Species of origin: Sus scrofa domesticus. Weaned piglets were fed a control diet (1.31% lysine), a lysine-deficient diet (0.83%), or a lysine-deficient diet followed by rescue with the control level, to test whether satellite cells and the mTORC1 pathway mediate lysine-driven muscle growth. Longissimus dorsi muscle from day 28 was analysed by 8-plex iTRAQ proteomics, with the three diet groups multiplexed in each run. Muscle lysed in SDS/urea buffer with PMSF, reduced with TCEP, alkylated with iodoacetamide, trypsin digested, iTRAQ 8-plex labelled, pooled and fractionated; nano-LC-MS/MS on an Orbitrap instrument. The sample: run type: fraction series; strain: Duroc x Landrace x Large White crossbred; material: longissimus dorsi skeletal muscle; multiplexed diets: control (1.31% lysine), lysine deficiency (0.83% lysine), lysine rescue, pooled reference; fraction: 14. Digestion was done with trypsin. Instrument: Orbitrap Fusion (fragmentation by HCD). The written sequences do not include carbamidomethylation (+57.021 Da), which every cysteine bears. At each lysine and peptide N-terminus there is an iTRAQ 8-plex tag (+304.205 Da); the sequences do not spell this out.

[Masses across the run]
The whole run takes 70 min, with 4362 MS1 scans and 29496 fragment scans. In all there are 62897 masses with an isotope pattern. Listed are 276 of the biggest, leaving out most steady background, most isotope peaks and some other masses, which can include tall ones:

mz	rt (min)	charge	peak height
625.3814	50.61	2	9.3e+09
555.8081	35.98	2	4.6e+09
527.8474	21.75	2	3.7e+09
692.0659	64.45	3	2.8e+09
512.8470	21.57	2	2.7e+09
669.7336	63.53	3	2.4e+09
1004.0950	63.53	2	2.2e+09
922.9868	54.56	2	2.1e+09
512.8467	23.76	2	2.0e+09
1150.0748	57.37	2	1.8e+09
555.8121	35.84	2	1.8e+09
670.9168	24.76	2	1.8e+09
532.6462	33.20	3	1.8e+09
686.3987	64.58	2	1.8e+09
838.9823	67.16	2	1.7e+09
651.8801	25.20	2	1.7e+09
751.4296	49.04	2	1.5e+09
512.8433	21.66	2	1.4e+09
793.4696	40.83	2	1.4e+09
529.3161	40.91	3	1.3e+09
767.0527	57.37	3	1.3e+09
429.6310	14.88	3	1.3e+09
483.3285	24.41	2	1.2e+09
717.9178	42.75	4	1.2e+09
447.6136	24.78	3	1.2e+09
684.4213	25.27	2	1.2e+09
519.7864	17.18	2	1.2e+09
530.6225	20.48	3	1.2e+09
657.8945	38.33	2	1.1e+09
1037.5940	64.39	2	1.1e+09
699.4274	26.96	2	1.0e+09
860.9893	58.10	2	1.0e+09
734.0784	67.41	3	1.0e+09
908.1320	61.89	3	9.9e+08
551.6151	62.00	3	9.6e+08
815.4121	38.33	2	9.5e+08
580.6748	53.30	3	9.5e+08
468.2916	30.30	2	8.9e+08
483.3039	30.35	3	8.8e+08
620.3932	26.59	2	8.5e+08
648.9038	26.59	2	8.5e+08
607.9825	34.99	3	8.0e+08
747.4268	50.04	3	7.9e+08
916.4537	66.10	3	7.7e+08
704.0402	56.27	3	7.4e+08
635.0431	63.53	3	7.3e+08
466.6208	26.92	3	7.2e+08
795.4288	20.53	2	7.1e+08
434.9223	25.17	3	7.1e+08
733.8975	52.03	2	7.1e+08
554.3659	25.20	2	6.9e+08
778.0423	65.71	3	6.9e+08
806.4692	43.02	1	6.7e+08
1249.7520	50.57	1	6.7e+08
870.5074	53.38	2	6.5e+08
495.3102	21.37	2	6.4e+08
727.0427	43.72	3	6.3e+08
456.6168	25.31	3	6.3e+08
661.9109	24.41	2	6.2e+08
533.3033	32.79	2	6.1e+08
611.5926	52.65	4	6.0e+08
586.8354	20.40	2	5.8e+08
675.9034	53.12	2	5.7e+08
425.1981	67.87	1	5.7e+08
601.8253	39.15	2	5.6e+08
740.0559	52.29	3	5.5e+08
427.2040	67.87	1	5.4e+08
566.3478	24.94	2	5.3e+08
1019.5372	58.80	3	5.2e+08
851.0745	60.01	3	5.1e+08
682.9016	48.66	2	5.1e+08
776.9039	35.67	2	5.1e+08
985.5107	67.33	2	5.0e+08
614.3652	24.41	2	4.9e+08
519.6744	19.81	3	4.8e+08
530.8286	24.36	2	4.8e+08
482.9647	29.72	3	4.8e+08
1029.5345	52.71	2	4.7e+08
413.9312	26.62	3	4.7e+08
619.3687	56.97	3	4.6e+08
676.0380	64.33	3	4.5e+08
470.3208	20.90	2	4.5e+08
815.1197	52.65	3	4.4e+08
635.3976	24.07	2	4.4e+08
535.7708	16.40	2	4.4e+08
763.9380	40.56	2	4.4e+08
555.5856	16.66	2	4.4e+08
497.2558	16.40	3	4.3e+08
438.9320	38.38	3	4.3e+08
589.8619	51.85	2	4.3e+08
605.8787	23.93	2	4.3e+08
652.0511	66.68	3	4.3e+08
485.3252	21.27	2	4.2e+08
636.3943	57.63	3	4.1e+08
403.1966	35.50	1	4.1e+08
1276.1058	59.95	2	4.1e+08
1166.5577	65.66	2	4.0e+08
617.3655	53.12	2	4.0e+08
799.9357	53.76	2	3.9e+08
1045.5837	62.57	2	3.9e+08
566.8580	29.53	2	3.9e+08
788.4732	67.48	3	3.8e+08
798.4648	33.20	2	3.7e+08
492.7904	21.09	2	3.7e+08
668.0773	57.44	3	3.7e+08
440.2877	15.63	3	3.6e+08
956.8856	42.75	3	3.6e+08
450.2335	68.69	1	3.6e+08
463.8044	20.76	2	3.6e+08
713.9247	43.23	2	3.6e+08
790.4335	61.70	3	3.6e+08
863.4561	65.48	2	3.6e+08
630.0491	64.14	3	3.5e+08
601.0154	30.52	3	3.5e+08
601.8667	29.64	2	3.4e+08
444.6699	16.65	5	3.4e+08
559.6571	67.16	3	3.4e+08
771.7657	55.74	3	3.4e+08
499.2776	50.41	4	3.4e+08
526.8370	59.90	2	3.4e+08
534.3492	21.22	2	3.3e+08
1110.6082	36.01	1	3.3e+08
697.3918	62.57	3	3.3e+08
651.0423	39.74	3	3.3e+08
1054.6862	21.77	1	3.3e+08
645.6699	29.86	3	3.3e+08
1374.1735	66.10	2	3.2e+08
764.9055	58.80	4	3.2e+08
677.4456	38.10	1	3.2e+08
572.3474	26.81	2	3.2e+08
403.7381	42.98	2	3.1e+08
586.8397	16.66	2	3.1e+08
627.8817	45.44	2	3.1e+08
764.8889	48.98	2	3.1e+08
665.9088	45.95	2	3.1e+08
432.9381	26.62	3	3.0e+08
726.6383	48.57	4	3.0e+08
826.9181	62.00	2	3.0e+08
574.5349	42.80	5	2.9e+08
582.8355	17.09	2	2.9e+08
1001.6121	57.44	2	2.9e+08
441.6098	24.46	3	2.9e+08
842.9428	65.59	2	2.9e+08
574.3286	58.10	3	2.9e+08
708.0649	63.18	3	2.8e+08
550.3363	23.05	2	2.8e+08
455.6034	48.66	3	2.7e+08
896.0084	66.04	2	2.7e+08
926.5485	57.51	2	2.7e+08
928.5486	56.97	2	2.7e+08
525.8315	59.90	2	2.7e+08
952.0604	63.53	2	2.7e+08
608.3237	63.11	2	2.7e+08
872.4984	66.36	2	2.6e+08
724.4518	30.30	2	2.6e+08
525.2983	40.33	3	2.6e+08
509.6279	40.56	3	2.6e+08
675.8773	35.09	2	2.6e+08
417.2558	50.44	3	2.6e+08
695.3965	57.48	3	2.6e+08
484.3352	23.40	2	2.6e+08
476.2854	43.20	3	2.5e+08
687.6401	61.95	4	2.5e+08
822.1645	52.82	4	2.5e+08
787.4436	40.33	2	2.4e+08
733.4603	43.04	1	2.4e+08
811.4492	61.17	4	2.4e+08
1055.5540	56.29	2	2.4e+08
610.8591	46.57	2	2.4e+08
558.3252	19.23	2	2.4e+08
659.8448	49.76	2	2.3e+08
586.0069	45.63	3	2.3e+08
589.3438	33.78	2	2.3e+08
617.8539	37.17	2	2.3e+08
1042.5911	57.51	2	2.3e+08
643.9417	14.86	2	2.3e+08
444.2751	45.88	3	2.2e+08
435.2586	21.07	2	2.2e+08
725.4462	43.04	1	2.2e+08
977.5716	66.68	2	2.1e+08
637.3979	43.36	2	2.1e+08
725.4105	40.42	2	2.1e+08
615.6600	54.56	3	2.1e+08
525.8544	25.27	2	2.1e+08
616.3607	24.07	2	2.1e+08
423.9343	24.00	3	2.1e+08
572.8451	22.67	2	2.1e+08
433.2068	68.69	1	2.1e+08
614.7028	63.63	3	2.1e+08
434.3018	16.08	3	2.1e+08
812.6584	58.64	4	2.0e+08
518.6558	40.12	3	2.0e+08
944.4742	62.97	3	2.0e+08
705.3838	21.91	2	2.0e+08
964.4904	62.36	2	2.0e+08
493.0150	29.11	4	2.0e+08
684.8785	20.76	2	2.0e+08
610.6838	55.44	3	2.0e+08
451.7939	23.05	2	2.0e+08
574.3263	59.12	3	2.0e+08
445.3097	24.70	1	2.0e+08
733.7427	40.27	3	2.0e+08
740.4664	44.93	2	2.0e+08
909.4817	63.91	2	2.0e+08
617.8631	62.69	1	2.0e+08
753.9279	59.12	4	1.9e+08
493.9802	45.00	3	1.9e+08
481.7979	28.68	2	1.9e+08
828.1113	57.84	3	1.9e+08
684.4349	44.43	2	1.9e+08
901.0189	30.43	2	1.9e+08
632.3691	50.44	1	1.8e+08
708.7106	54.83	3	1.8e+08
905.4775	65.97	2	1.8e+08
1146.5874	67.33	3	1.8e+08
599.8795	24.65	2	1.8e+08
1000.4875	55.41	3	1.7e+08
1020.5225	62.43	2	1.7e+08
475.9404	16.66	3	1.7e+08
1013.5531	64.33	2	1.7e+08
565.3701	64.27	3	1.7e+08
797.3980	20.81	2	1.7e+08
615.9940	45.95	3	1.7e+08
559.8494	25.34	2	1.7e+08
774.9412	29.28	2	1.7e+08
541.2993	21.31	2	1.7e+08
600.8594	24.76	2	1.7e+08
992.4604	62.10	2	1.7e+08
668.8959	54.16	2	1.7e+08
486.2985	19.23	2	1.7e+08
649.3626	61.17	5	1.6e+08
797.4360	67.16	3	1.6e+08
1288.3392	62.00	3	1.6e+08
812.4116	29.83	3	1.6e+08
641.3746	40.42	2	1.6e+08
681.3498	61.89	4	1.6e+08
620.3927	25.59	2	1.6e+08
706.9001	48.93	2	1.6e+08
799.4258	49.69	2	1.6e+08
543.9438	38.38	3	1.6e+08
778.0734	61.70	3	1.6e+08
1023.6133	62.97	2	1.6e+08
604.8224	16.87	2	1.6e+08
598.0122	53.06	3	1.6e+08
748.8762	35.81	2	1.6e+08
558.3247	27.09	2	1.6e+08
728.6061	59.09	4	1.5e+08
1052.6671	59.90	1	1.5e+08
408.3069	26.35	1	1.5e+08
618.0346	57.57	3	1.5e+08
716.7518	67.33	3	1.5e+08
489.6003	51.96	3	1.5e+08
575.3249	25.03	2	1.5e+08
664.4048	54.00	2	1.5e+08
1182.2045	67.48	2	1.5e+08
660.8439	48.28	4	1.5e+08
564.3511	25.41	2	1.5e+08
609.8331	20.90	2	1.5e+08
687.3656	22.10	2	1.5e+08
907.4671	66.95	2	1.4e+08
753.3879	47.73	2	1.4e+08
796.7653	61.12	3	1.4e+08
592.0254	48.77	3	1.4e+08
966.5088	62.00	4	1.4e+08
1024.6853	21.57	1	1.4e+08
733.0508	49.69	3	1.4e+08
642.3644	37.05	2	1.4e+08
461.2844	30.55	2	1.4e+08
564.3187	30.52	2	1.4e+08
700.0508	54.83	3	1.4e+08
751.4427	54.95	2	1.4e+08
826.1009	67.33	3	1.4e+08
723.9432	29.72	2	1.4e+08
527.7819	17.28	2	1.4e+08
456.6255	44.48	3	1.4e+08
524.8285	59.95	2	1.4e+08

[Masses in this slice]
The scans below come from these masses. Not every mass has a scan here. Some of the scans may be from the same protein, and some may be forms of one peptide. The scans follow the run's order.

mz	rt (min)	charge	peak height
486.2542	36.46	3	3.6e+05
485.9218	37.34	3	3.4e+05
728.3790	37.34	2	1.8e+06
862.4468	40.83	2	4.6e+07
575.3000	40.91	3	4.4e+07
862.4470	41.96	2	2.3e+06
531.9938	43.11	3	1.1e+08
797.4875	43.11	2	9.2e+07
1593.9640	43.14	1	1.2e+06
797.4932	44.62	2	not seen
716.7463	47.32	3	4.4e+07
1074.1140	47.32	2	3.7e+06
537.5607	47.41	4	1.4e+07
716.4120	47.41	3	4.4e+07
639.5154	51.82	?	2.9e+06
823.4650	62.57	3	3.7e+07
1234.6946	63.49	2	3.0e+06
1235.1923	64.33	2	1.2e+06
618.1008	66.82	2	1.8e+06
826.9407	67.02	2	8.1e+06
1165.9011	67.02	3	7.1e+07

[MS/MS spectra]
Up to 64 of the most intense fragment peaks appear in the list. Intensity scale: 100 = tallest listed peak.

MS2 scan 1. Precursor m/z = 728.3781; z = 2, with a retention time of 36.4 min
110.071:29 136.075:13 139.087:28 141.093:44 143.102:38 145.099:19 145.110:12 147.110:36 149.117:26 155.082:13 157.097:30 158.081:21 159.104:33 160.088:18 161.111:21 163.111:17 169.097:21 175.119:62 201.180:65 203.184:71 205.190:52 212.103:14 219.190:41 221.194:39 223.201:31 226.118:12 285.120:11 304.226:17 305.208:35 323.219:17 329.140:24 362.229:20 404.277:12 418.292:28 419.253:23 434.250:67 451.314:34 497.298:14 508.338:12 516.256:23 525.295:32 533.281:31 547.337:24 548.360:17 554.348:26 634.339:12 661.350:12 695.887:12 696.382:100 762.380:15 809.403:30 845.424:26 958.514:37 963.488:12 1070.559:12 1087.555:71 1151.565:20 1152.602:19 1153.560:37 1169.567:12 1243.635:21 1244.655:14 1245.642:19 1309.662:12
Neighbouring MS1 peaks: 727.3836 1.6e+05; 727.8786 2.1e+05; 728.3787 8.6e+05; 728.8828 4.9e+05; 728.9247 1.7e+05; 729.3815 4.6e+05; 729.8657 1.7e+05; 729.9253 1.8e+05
Annotation:
175.119  y1
533.281  y4
634.339  y5
762.380  y6
434.250  b1
547.337  b2
516.256  y4-NH3
845.424  y7-CH4SO
958.514  y8-CH4SO
696.382  p-CH4SO++
Leading candidate: ELM[Oxidation]QTPNFR, probability 90%

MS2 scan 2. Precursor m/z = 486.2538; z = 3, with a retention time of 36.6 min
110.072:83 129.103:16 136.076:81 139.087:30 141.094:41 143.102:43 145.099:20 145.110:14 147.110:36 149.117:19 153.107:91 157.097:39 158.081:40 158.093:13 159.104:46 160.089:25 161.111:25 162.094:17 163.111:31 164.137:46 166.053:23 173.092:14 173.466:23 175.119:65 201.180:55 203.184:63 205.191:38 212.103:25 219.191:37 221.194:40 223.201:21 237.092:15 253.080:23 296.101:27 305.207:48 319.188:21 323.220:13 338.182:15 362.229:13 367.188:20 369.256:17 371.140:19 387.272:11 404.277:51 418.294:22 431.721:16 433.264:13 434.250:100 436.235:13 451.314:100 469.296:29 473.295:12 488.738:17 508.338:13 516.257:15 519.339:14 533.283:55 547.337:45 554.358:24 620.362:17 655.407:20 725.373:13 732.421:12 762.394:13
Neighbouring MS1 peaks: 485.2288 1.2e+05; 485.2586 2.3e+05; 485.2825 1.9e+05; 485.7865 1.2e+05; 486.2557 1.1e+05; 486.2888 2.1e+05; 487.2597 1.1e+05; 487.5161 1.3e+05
Annotation:
175.119  y1
436.235  y3
533.283  y4
762.394  y6
434.250  b1
547.337  b2
158.093  y1-NH3
516.257  y4-NH3
519.339  a2
Leading candidate: ELM[Oxidation]QTPNFR selected as M+1, probability 99%

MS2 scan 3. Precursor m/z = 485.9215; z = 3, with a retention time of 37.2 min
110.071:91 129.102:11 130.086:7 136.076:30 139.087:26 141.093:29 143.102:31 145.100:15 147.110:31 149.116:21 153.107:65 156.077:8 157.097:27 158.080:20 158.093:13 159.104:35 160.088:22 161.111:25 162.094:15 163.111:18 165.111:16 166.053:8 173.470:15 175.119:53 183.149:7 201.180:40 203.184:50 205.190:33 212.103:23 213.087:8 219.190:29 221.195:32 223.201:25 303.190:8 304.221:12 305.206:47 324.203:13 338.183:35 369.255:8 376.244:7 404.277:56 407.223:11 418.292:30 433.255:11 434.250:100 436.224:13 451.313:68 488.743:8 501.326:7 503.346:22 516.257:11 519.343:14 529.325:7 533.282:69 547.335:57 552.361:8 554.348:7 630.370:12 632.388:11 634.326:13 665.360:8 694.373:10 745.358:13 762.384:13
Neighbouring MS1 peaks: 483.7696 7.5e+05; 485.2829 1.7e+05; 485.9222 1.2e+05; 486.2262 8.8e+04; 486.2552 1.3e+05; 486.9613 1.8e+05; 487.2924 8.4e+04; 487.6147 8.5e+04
Same neutral mass as scan 1, at another charge. The peaks in common include that scan's b1, b2, y1, y4, y5 and y6.
Annotation:
175.119  y1
436.224  y3
533.282  y4
634.326  y5
762.384  y6
434.250  b1
547.335  b2
694.373  b3
158.093  y1-NH3
516.257  y4-NH3
745.358  y6-NH3
529.325  b2-H2O
630.370  b3-CH4SO
519.343  a2
Leading candidate: ELM[Oxidation]QTPNFR, probability 99%

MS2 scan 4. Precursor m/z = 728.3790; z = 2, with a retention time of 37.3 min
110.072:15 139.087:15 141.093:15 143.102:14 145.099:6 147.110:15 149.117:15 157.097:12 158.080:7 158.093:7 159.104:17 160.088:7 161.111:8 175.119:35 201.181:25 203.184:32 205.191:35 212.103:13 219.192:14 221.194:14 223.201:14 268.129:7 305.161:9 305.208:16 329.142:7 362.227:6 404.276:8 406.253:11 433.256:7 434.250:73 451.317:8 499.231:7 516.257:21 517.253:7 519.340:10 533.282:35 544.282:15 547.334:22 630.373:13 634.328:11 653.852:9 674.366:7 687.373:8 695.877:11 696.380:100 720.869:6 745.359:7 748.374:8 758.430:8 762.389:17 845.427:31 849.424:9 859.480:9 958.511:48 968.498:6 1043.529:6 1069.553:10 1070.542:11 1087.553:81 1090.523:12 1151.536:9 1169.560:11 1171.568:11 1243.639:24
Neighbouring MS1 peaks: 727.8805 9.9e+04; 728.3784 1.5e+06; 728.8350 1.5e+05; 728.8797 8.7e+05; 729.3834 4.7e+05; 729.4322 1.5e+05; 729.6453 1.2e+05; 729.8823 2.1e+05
The same neutral mass as scan 3, in a different charge state and at about the same time. The peaks in common include scan 3's b1, b2, y1, y4, y5 and y6.
Annotation:
175.119  y1
533.282  y4
634.328  y5
762.389  y6
434.250  b1
547.334  b2
158.093  y1-NH3
305.161  y2-NH3
516.257  y4-NH3
745.359  y6-NH3
845.427  y7-CH4SO
958.511  y8-CH4SO
630.373  b3-CH4SO
758.430  b4-CH4SO
859.480  b5-CH4SO
406.253  a1
519.340  a2
696.380  p-CH4SO++
Leading candidate: ELM[Oxidation]QTPNFR, probability 99%

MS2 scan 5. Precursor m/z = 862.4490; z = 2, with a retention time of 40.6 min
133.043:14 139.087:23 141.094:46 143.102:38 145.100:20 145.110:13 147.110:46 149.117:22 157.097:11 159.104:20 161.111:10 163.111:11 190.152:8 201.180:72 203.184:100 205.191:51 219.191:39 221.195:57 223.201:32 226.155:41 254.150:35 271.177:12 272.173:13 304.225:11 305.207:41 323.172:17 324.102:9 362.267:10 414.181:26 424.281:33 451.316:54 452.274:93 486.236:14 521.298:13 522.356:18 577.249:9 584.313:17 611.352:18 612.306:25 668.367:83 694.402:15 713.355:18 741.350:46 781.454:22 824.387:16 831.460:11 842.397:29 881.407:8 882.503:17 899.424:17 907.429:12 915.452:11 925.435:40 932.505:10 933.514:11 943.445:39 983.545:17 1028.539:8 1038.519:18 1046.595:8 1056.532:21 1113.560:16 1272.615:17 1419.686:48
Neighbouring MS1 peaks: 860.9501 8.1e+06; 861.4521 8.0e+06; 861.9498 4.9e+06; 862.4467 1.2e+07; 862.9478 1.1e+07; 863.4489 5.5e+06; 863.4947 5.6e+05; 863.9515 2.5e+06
Annotation:
451.316  y1
611.352  y2
668.367  y3
781.454  y4
882.503  y5
983.545  y6
1272.615  y8
452.274  b1
612.306  b2
741.350  b3
842.397  b4
943.445  b5
1056.532  b6
1113.560  b7
824.387  b4-H2O
925.435  b5-H2O
1038.519  b6-H2O
424.281  a1
584.313  a2
713.355  a3
915.452  a5
1028.539  a6
133.043  imm(C(cam))
Leading candidate: FCETTIGCK, probability 99%

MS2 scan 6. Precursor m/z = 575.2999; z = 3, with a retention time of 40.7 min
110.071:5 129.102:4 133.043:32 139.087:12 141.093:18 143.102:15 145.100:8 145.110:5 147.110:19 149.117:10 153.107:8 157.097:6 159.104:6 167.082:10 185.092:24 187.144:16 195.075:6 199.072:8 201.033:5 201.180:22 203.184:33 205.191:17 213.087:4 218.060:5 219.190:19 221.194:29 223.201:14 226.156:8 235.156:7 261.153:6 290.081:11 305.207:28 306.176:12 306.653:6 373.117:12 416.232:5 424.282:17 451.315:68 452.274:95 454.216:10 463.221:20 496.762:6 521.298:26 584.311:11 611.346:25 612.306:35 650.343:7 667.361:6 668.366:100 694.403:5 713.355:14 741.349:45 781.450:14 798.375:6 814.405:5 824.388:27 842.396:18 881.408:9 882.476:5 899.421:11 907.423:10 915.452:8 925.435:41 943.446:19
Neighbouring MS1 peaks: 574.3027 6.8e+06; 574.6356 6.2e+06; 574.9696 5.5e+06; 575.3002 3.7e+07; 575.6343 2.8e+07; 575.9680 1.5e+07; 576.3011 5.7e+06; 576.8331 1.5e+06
The same neutral mass as scan 5, in a different charge state and at about the same time. The peaks in common include that scan's b2, b3, b4, b5, y1, y2, y3 and y4.
Annotation:
451.315  y1
611.346  y2
306.176  y2++
668.366  y3
781.450  y4
452.274  b1
612.306  b2
741.349  b3
842.396  b4
943.446  b5
824.388  b4-H2O
925.435  b5-H2O
424.282  a1
584.311  a2
713.355  a3
814.405  a4
915.452  a5
218.060  internal GC
290.081  internal CE
133.043  imm(C(cam))
Leading candidate: FCETTIGCK, probability 99%

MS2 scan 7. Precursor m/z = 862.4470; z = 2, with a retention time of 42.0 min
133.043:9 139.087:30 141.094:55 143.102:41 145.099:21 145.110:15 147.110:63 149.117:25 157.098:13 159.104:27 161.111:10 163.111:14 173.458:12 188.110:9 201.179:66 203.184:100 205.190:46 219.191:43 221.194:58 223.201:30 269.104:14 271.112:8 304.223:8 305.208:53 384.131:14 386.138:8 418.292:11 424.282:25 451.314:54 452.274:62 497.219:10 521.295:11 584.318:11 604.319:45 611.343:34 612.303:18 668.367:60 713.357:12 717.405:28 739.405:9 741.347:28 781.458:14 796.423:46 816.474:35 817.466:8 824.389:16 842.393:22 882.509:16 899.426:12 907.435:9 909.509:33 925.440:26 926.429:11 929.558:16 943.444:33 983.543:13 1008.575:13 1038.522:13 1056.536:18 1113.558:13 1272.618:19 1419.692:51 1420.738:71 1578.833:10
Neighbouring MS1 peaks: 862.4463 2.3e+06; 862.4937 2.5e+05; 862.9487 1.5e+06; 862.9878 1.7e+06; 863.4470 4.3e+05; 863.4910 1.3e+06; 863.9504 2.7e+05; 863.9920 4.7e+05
The same neutral mass as scan 6, in a different charge state. Recurring here: that scan's b2, b3, b4, b5, y1, y2, y3 and y4.
Annotation:
451.314  y1
611.343  y2
668.367  y3
781.458  y4
882.509  y5
983.543  y6
1272.618  y8
452.274  b1
612.303  b2
741.347  b3
842.393  b4
943.444  b5
1056.536  b6
1113.558  b7
824.389  b4-H2O
925.440  b5-H2O
1038.522  b6-H2O
424.282  a1
584.318  a2
713.357  a3
133.043  imm(C(cam))
Leading candidate: FCETTIGCK, probability 99%

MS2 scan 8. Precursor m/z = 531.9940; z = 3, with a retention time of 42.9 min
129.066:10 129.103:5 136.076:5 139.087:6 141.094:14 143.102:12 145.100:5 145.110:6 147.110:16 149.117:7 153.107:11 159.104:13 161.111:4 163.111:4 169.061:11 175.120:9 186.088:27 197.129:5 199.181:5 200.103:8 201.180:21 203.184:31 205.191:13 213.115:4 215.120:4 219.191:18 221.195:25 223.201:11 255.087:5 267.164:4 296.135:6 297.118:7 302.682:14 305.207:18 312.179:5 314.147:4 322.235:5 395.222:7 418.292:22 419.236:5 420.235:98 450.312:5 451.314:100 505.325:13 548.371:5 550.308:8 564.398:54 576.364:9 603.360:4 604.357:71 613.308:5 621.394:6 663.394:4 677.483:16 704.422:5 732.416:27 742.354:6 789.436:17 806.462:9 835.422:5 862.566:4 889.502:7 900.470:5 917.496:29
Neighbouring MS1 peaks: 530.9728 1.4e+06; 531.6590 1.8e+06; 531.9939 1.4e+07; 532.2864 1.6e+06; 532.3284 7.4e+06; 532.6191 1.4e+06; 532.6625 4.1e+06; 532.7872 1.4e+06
Annotation:
451.314  y1
564.398  y2
677.483  y3
862.566  y5
420.235  b1
604.357  b3
732.416  b4
789.436  b5
917.496  b6
900.470  b6-NH3
505.325  a2
576.364  a3
704.422  a4
889.502  a6
186.088  internal QG
200.103  internal AQ
314.147  internal QGQ
Leading candidate: DLAQGQLLK, probability 99%

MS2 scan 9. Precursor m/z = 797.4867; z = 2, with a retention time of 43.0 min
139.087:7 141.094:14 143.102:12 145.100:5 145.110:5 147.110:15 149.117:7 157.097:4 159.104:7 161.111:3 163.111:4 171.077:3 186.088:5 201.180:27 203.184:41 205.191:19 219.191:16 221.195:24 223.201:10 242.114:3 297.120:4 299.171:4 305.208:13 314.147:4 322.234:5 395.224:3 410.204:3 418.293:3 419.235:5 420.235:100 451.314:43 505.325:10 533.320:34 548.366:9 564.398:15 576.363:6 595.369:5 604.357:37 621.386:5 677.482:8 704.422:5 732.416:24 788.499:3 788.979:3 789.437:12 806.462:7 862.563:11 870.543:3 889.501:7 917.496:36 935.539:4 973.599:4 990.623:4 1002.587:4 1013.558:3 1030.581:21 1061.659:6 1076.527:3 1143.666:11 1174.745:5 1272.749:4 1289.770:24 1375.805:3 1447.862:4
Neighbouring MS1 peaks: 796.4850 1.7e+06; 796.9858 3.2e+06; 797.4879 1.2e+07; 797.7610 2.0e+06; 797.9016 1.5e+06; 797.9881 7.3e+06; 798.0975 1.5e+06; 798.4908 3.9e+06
Same neutral mass as scan 8, at another charge and at about the same time. Shared peaks include that scan's b3, b4, b5, b6, y1, y2, y3 and y5.
Annotation:
451.314  y1
564.398  y2
677.482  y3
862.563  y5
990.623  y6
1061.659  y7
1174.745  y8
420.235  b1
533.320  b2
604.357  b3
732.416  b4
789.437  b5
917.496  b6
1030.581  b7
1143.666  b8
973.599  y6-NH3
1013.558  b7-NH3
505.325  a2
576.363  a3
704.422  a4
889.501  a6
1002.587  a7
788.979  p-NH3++
186.088  internal QG
299.171  internal GQL
314.147  internal QGQ
Leading candidate: DLAQGQLLK, probability 99%

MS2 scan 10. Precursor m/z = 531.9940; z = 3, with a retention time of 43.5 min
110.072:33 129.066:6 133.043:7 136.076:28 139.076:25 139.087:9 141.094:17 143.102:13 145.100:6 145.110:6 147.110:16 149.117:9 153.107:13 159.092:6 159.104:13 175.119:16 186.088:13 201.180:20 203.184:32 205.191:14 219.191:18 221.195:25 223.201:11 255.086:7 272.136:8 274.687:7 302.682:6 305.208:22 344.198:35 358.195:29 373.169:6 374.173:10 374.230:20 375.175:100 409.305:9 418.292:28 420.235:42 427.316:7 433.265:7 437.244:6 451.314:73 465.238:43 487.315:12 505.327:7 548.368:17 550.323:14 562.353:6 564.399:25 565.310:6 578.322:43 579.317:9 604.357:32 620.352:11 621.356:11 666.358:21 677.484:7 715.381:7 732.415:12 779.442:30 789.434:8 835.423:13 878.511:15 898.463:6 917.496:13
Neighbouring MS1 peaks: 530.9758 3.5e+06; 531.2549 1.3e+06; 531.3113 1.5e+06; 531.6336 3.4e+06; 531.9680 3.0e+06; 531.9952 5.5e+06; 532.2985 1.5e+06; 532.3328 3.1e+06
The same precursor as scan 8. Recurring here: that scan's b1, b3, b4, b5, b6, y1, y2 and y3.
Annotation:
451.314  y1
564.399  y2
677.484  y3
420.235  b1
604.357  b3
732.415  b4
789.434  b5
917.496  b6
715.381  b4-NH3
505.327  a2
Leading candidate: DLAQGQLLK, probability 99%

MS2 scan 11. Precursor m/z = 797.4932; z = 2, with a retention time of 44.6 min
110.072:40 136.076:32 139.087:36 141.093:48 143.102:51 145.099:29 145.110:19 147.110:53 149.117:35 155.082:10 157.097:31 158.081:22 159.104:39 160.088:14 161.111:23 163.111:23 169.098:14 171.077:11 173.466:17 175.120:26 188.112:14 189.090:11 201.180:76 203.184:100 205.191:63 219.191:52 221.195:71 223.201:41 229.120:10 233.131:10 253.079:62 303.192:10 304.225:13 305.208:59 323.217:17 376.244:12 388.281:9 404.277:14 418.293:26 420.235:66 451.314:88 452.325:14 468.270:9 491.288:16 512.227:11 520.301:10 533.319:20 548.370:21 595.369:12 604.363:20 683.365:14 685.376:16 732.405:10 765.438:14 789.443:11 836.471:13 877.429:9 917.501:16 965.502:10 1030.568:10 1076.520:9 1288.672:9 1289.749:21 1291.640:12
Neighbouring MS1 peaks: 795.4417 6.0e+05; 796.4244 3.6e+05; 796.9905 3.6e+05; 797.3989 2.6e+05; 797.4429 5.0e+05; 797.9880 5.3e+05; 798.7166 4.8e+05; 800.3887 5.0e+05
The same neutral mass as scan 8, at another charge, but 2 min later. Recurring here: that scan's b1, b3, b4, b5, b6 and y1.
Annotation:
451.314  y1
420.235  b1
533.319  b2
604.363  b3
732.405  b4
789.443  b5
917.501  b6
1030.568  b7
305.208  whole tag
Leading candidate: DLAQGQLLK, probability 90%

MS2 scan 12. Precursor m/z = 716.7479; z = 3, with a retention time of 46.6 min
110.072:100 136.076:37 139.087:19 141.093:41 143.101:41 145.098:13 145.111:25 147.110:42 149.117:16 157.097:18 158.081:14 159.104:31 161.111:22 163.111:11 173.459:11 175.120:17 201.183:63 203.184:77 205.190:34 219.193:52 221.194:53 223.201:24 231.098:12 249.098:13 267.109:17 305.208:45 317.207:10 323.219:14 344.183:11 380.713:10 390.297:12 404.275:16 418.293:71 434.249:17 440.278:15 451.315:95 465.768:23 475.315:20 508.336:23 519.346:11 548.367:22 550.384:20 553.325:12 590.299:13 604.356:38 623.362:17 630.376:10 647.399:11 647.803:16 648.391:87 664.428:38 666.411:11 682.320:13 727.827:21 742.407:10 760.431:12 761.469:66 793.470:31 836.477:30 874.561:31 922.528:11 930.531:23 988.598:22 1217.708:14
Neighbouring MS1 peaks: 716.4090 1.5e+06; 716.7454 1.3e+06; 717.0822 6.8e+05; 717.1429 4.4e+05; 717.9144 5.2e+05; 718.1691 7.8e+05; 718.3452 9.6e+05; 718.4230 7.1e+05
Annotation:
451.315  y1
550.384  y2
664.428  y3
793.470  y4
930.531  y5
465.768  y5++
418.293  b1
519.346  b2
648.391  b3
761.469  b4
874.561  b5
988.598  b6
1217.708  b8
742.407  b10++
647.399  y3-NH3
630.376  b3-H2O
390.297  a1
344.183  internal TEI
110.072  imm(H)
Leading candidate: LTEIINTQHENVK selected as M+1, probability 99%

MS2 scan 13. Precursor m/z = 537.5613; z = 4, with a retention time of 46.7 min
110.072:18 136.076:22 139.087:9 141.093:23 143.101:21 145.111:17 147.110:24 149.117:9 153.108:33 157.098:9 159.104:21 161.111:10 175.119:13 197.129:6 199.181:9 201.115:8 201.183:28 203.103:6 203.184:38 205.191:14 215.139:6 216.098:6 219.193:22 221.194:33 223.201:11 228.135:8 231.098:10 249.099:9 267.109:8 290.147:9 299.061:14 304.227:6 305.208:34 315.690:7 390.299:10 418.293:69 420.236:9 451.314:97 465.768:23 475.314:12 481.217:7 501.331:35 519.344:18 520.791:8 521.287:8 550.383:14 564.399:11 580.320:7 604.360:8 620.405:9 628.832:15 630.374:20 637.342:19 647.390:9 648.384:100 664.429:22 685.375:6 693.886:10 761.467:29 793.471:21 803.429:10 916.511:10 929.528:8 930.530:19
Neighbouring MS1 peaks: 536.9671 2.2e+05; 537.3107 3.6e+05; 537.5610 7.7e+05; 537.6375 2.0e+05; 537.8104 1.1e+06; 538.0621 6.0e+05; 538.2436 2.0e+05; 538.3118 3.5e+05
Annotation:
451.314  y1
550.383  y2
664.429  y3
793.471  y4
930.530  y5
465.768  y5++
580.320  y7++
637.342  y8++
693.886  y9++
418.293  b1
519.344  b2
648.384  b3
761.467  b4
520.791  y6-H2O++
521.287  y6-NH3++
628.832  y8-NH3++
685.375  y9-NH3++
501.331  b2-H2O
630.374  b3-H2O
390.299  a1
203.103  internal TE-CO
216.098  internal NT
228.135  internal IN
231.098  internal TE
249.099  internal HE-H2O
267.109  internal HE
481.217  internal NTQH
110.072  imm(H)
Leading candidate: LTEIINTQHENVK, probability 99%

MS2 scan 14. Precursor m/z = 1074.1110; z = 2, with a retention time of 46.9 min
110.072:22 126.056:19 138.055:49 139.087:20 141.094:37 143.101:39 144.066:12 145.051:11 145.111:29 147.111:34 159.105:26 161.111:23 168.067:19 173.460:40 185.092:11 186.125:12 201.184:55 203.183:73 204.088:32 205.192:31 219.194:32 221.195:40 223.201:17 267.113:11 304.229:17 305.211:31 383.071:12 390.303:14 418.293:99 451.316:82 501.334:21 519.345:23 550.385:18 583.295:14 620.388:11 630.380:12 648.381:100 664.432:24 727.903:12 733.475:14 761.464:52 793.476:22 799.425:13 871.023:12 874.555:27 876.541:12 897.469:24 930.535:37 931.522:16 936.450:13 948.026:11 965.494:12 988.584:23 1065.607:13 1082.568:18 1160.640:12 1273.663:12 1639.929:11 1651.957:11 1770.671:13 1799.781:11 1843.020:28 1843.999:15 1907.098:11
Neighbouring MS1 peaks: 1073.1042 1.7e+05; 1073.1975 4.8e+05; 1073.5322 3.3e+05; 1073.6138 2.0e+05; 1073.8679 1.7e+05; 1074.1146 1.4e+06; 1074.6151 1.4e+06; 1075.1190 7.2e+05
Same neutral mass as scan 13, in a different charge state and at about the same time. Recurring here: that scan's b2, b3, b4, y1, y2, y3, y4 and y5.
Annotation:
451.316  y1
550.385  y2
664.432  y3
793.476  y4
930.535  y5
1273.663  y8
418.293  b1
519.345  b2
648.381  b3
761.464  b4
874.555  b5
988.584  b6
799.425  b11++
501.334  b2-H2O
630.380  b3-H2O
390.303  a1
620.388  a3
733.475  a4
1065.607  p-NH3++
110.072  imm(H)
305.211  whole tag
Leading candidate: LTEIINTQHENVK, probability 99%

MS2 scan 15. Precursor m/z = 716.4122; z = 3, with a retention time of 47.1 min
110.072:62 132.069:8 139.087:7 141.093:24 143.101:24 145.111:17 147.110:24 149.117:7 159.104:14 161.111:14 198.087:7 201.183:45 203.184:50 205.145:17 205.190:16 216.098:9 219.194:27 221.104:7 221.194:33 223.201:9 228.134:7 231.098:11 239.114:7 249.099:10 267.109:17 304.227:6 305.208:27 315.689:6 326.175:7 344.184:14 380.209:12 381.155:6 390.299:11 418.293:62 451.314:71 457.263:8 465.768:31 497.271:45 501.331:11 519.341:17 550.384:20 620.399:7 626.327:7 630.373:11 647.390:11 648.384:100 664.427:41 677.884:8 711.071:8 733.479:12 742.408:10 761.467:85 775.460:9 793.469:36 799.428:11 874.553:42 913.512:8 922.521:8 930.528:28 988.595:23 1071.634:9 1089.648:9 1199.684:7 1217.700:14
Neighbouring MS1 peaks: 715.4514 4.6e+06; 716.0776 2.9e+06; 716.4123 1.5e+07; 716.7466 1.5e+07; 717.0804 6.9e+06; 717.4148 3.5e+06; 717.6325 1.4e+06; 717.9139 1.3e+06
Same neutral mass as scan 13, in a different charge state and at about the same time. Shared peaks include that scan's b3, b4, y1, y2, y3, y4, y5 and y5++.
Annotation:
451.314  y1
550.384  y2
664.427  y3
793.469  y4
930.528  y5
465.768  y5++
418.293  b1
519.341  b2
648.384  b3
761.467  b4
874.553  b5
988.595  b6
1089.648  b7
1217.700  b8
677.884  b9++
742.408  b10++
799.428  b11++
775.460  y4-H2O
501.331  b2-H2O
630.373  b3-H2O
1071.634  b7-H2O
1199.684  b8-H2O
390.299  a1
733.479  a4
198.087  internal NT-H2O
216.098  internal NT
228.134  internal IN
231.098  internal TE
239.114  internal HE-CO
249.099  internal HE-H2O
267.109  internal HE
457.263  internal TEII
110.072  imm(H)
Leading candidate: LTEIINTQHENVK, probability 99%

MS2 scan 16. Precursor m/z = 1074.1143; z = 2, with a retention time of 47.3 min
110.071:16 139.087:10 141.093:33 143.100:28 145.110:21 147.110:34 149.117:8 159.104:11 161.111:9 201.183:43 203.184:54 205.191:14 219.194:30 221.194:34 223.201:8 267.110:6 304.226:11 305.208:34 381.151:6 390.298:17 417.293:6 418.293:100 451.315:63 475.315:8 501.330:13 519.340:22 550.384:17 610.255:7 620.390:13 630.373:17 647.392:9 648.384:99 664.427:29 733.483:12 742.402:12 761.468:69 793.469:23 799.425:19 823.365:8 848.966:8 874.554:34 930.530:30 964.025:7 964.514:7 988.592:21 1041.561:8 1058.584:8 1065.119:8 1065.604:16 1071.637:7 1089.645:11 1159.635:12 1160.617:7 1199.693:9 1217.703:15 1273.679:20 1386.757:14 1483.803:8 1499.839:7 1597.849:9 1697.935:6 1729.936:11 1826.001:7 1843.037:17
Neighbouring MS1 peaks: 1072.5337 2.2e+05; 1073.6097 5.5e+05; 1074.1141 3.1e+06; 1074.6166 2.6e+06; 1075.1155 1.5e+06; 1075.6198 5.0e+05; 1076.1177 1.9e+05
The same neutral mass as scan 15, at another charge and at about the same time. Recurring here: scan 15's b8, b10++, b11++, y1, y2, y3, y4 and y5.
Annotation:
451.315  y1
550.384  y2
664.427  y3
793.469  y4
930.530  y5
1058.584  y6
1159.635  y7
1273.679  y8
1386.757  y9
1499.839  y10
1729.936  y12
418.293  b1
519.340  b2
648.384  b3
761.468  b4
874.554  b5
988.592  b6
1089.645  b7
1217.703  b8
1483.803  b10
742.402  b10++
1597.849  b11
799.425  b11++
848.966  b12++
647.392  y3-NH3
1041.561  y6-NH3
501.330  b2-H2O
630.373  b3-H2O
1071.637  b7-H2O
1199.693  b8-H2O
390.298  a1
620.390  a3
1065.119  p-H2O++
1065.604  p-NH3++
267.110  internal HE
381.151  internal HEN
110.071  imm(H)
Leading candidate: LTEIINTQHENVK, probability 99%

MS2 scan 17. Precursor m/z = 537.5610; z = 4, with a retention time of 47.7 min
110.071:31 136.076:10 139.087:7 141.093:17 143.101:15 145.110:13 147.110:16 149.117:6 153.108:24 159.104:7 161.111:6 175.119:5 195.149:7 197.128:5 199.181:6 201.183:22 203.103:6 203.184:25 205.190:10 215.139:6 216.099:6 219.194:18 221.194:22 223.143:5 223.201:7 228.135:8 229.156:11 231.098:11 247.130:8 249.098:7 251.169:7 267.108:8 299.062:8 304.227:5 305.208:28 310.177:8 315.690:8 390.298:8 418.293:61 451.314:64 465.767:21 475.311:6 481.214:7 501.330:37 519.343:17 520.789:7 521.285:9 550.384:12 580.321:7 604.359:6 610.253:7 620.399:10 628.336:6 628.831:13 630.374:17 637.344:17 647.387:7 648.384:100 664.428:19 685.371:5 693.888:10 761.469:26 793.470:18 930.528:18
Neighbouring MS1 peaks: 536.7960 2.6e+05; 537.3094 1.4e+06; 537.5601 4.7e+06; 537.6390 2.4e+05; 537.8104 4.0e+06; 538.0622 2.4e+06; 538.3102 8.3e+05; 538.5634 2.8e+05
The same neutral mass as scan 15, in a different charge state. The peaks in common include scan 15's b3, b4, y1, y2, y3, y4, y5 and y5++.
Annotation:
451.314  y1
550.384  y2
664.428  y3
793.470  y4
930.528  y5
465.767  y5++
580.321  y7++
637.344  y8++
693.888  y9++
418.293  b1
519.343  b2
648.384  b3
761.469  b4
520.789  y6-H2O++
521.285  y6-NH3++
628.336  y8-H2O++
628.831  y8-NH3++
685.371  y9-NH3++
501.330  b2-H2O
630.374  b3-H2O
390.298  a1
203.103  internal TE-CO
216.099  internal NT
228.135  internal IN
231.098  internal TE
249.098  internal HE-H2O
267.108  internal HE
481.214  internal NTQH
110.071  imm(H)
Leading candidate: LTEIINTQHENVK, probability 99%

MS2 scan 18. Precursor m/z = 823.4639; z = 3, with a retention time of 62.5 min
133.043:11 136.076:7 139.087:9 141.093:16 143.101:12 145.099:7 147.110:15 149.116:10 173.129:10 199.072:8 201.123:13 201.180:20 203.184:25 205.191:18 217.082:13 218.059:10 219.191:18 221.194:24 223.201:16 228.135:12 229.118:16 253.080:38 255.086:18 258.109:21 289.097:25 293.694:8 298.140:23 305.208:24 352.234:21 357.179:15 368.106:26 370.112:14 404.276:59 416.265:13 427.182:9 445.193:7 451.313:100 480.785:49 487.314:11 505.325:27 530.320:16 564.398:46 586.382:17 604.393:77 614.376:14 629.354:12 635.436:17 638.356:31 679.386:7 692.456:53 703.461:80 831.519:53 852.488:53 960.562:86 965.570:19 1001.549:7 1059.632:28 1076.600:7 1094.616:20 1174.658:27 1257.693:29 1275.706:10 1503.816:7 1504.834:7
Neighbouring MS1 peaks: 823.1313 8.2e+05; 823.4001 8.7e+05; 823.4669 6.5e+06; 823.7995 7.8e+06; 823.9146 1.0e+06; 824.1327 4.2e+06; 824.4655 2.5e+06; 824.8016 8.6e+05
Annotation:
451.313  y1
564.398  y2
635.436  y3
692.456  y4
852.488  y5
965.570  y6
1094.616  y7
404.276  b1
505.325  b2
604.393  b3
703.461  b4
831.519  b5
960.562  b6
1059.632  b7
1174.658  b8
1275.706  b9
1503.816  b11
1076.600  y7-H2O
487.314  b2-H2O
586.382  b3-H2O
1257.693  b9-H2O
173.129  internal TV-CO
199.072  internal DT-H2O
201.123  internal TV
217.082  internal DT
218.059  internal CG
228.135  internal VQ
229.118  internal EV
258.109  internal QE
289.097  internal CGA
445.193  internal EVDT
133.043  imm(C(cam))
Leading candidate: VTVVQEVDTVEICGALK, probability 99%

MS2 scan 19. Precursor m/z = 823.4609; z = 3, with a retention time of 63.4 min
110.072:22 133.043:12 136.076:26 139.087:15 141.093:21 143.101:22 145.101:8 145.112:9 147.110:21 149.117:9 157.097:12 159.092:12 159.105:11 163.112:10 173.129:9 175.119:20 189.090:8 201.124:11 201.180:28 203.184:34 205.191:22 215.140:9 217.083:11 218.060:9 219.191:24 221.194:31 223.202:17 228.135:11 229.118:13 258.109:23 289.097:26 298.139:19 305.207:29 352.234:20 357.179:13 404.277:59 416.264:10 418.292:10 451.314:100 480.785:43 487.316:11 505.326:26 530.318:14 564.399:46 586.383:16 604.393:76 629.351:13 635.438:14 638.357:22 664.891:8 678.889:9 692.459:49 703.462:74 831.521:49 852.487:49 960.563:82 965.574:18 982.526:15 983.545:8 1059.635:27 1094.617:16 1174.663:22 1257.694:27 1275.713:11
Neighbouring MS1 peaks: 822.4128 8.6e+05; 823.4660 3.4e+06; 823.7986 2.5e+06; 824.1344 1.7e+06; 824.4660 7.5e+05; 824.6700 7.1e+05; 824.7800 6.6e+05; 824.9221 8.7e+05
The same precursor as scan 18. The peaks in common include that scan's b9, y1, y2, y3, y4, y5, y6 and y7.
Annotation:
451.314  y1
564.399  y2
635.438  y3
692.459  y4
852.487  y5
965.574  y6
1094.617  y7
982.526  y15++
404.277  b1
505.326  b2
604.393  b3
703.462  b4
831.521  b5
960.563  b6
1059.635  b7
1174.663  b8
1275.713  b9
487.316  b2-H2O
586.383  b3-H2O
1257.694  b9-H2O
173.129  internal TV-CO
201.124  internal TV
217.083  internal DT
218.060  internal CG
228.135  internal VQ
229.118  internal EV
258.109  internal QE
289.097  internal CGA
133.043  imm(C(cam))
Leading candidate: VTVVQEVDTVEICGALK, probability 99%

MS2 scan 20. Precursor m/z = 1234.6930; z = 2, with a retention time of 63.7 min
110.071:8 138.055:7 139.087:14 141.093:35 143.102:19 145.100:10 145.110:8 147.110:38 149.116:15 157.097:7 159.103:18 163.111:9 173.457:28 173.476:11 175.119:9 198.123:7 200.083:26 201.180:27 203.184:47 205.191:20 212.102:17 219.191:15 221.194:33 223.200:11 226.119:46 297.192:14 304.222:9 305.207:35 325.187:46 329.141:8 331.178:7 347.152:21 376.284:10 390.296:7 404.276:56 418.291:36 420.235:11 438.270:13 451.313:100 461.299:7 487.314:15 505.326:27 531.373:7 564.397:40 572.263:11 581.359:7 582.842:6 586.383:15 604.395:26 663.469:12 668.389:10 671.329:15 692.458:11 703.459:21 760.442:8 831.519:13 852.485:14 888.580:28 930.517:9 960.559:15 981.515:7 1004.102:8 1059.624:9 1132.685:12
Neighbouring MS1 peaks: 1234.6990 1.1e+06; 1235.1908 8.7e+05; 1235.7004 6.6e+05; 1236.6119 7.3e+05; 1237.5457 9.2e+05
Same neutral mass as scan 18, at another charge. Shared peaks include that scan's b4, b5, b6, b7, y1, y2, y4 and y5.
Annotation:
451.313  y1
564.397  y2
692.458  y4
852.485  y5
404.276  b1
505.326  b2
604.395  b3
703.459  b4
831.519  b5
960.559  b6
1059.624  b7
487.314  b2-H2O
586.383  b3-H2O
376.284  a1
Leading candidate: VTVVQEVDTVEICGALK, probability 99%

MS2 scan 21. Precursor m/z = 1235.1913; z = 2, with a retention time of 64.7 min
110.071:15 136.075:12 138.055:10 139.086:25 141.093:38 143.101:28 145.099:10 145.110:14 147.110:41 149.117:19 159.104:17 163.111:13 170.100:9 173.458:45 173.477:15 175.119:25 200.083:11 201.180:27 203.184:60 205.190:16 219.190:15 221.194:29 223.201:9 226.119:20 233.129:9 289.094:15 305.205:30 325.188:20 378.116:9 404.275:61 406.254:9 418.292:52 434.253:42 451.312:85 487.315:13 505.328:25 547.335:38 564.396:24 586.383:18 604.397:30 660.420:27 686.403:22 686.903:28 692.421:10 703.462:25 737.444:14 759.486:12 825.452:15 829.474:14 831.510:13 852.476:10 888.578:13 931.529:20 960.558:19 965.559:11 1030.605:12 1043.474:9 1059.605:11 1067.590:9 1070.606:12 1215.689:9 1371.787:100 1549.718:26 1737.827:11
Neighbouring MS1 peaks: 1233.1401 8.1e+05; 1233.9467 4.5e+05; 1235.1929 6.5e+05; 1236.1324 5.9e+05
Annotation:
451.312  y1
564.396  y2
852.476  y5
965.559  y6
404.275  b1
505.328  b2
604.397  b3
703.462  b4
831.510  b5
960.558  b6
1059.605  b7
487.315  b2-H2O
586.383  b3-H2O
289.094  internal CGA
Leading candidate: VTVVQEVDTVEICGALK selected as M+1, probability 99%

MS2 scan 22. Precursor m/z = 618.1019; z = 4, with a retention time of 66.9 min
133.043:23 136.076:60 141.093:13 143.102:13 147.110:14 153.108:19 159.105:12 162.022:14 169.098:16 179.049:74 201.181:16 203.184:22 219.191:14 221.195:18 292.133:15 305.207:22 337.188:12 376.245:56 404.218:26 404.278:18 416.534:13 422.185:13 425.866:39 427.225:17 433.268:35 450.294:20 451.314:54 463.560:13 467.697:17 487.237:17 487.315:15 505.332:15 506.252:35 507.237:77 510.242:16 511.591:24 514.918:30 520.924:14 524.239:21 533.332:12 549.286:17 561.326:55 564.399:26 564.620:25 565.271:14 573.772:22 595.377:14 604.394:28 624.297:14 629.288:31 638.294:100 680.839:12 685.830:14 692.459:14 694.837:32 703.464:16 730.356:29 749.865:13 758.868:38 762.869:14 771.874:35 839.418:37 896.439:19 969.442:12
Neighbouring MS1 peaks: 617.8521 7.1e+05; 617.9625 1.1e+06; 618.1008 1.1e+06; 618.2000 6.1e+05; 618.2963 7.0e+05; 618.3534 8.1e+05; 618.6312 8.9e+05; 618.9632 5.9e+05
Annotation:
451.314  y1
564.399  y2
692.459  y4
404.278  b1
505.332  b2
604.394  b3
703.464  b4
487.315  b2-H2O
133.043  imm(C(cam))
Leading candidate: VTVVQEVDTVEICGALK selected as M+1, probability 85%

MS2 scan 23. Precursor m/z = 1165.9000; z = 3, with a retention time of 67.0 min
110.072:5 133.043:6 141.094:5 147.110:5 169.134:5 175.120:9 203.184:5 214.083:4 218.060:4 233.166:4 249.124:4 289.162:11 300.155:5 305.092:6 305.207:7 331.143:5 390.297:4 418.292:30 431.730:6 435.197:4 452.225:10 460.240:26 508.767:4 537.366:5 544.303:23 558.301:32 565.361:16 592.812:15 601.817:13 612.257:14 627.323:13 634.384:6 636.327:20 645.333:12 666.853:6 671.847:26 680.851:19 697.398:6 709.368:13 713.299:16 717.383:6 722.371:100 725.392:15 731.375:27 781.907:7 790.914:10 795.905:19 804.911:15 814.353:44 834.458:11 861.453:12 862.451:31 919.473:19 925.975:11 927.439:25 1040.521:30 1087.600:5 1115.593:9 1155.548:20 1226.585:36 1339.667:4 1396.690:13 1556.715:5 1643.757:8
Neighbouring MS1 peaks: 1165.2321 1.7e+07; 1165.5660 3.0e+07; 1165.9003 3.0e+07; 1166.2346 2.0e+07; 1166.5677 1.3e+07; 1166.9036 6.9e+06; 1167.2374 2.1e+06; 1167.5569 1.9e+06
Annotation:
175.120  y1
289.162  y3
452.225  y4
612.257  y5
713.299  y6
814.353  y7
927.439  y8
1040.521  y9
1155.548  y10
1226.585  y11
1339.667  y12
1396.690  y13
1556.715  y14
1643.757  y15
418.292  b1
565.361  b2
725.392  b3
862.451  b4
431.730  b4++
919.473  b5
460.240  b5++
508.767  b6++
1115.593  b7
558.301  b7++
601.817  b8++
645.333  b9++
680.851  b10++
731.375  b11++
804.911  b12++
861.453  b13++
925.975  b14++
435.197  y4-NH3
592.812  b8-H2O++
636.327  b9-H2O++
671.847  b10-H2O++
722.371  b11-H2O++
795.905  b12-H2O++
390.297  a1
537.366  a2
697.398  a3
834.458  a4
1087.600  a7
218.060  internal CG
249.124  internal TF
300.155  internal IAD
305.092  internal SCG
331.143  internal CGI
110.072  imm(H)
133.043  imm(C(cam))
Leading candidate: LFCHGPVSSATFLESCGIADLITTCYGGR selected as M+2, probability 99%

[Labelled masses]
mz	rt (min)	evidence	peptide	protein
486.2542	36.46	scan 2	ELM[Oxidation]QTPNFR selected as M+1	GPD1
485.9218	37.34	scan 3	ELM[Oxidation]QTPNFR	GPD1
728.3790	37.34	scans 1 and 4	ELM[Oxidation]QTPNFR	GPD1
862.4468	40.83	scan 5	FCETTIGCK	GPD1
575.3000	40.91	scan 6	FCETTIGCK	GPD1
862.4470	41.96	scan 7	FCETTIGCK	GPD1
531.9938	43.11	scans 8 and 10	DLAQGQLLK	GPD1
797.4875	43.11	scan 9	DLAQGQLLK	GPD1
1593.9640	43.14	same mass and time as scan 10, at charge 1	DLAQGQLLK	GPD1
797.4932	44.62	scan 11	DLAQGQLLK	GPD1
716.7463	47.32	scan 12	LTEIINTQHENVK selected as M+1	GPD1
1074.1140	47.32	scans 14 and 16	LTEIINTQHENVK	GPD1
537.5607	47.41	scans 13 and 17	LTEIINTQHENVK	GPD1
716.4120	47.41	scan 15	LTEIINTQHENVK	GPD1
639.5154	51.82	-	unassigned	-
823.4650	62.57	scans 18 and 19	VTVVQEVDTVEICGALK	GPD1
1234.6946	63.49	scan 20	VTVVQEVDTVEICGALK	GPD1
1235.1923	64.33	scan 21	VTVVQEVDTVEICGALK selected as M+1	GPD1
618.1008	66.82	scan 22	VTVVQEVDTVEICGALK selected as M+1	GPD1
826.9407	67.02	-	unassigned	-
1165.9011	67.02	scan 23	LFCHGPVSSATFLESCGIADLITTCYGGR selected as M+2	GPD1

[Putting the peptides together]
- Scans 1, 2, 3, 4, 5, 6, 7, 8, 9, 10, 11, 12, 13, 14, 15, 16, 17, 18, 19, 20, 21, 22 and 23: 6 peptides of Glycerol-3-phosphate dehydrogenase [NAD(+)] (GPD1, A0A8D0QB15). These scans cover residues 105-117, 216-259 and 296-324 of its 404 residues.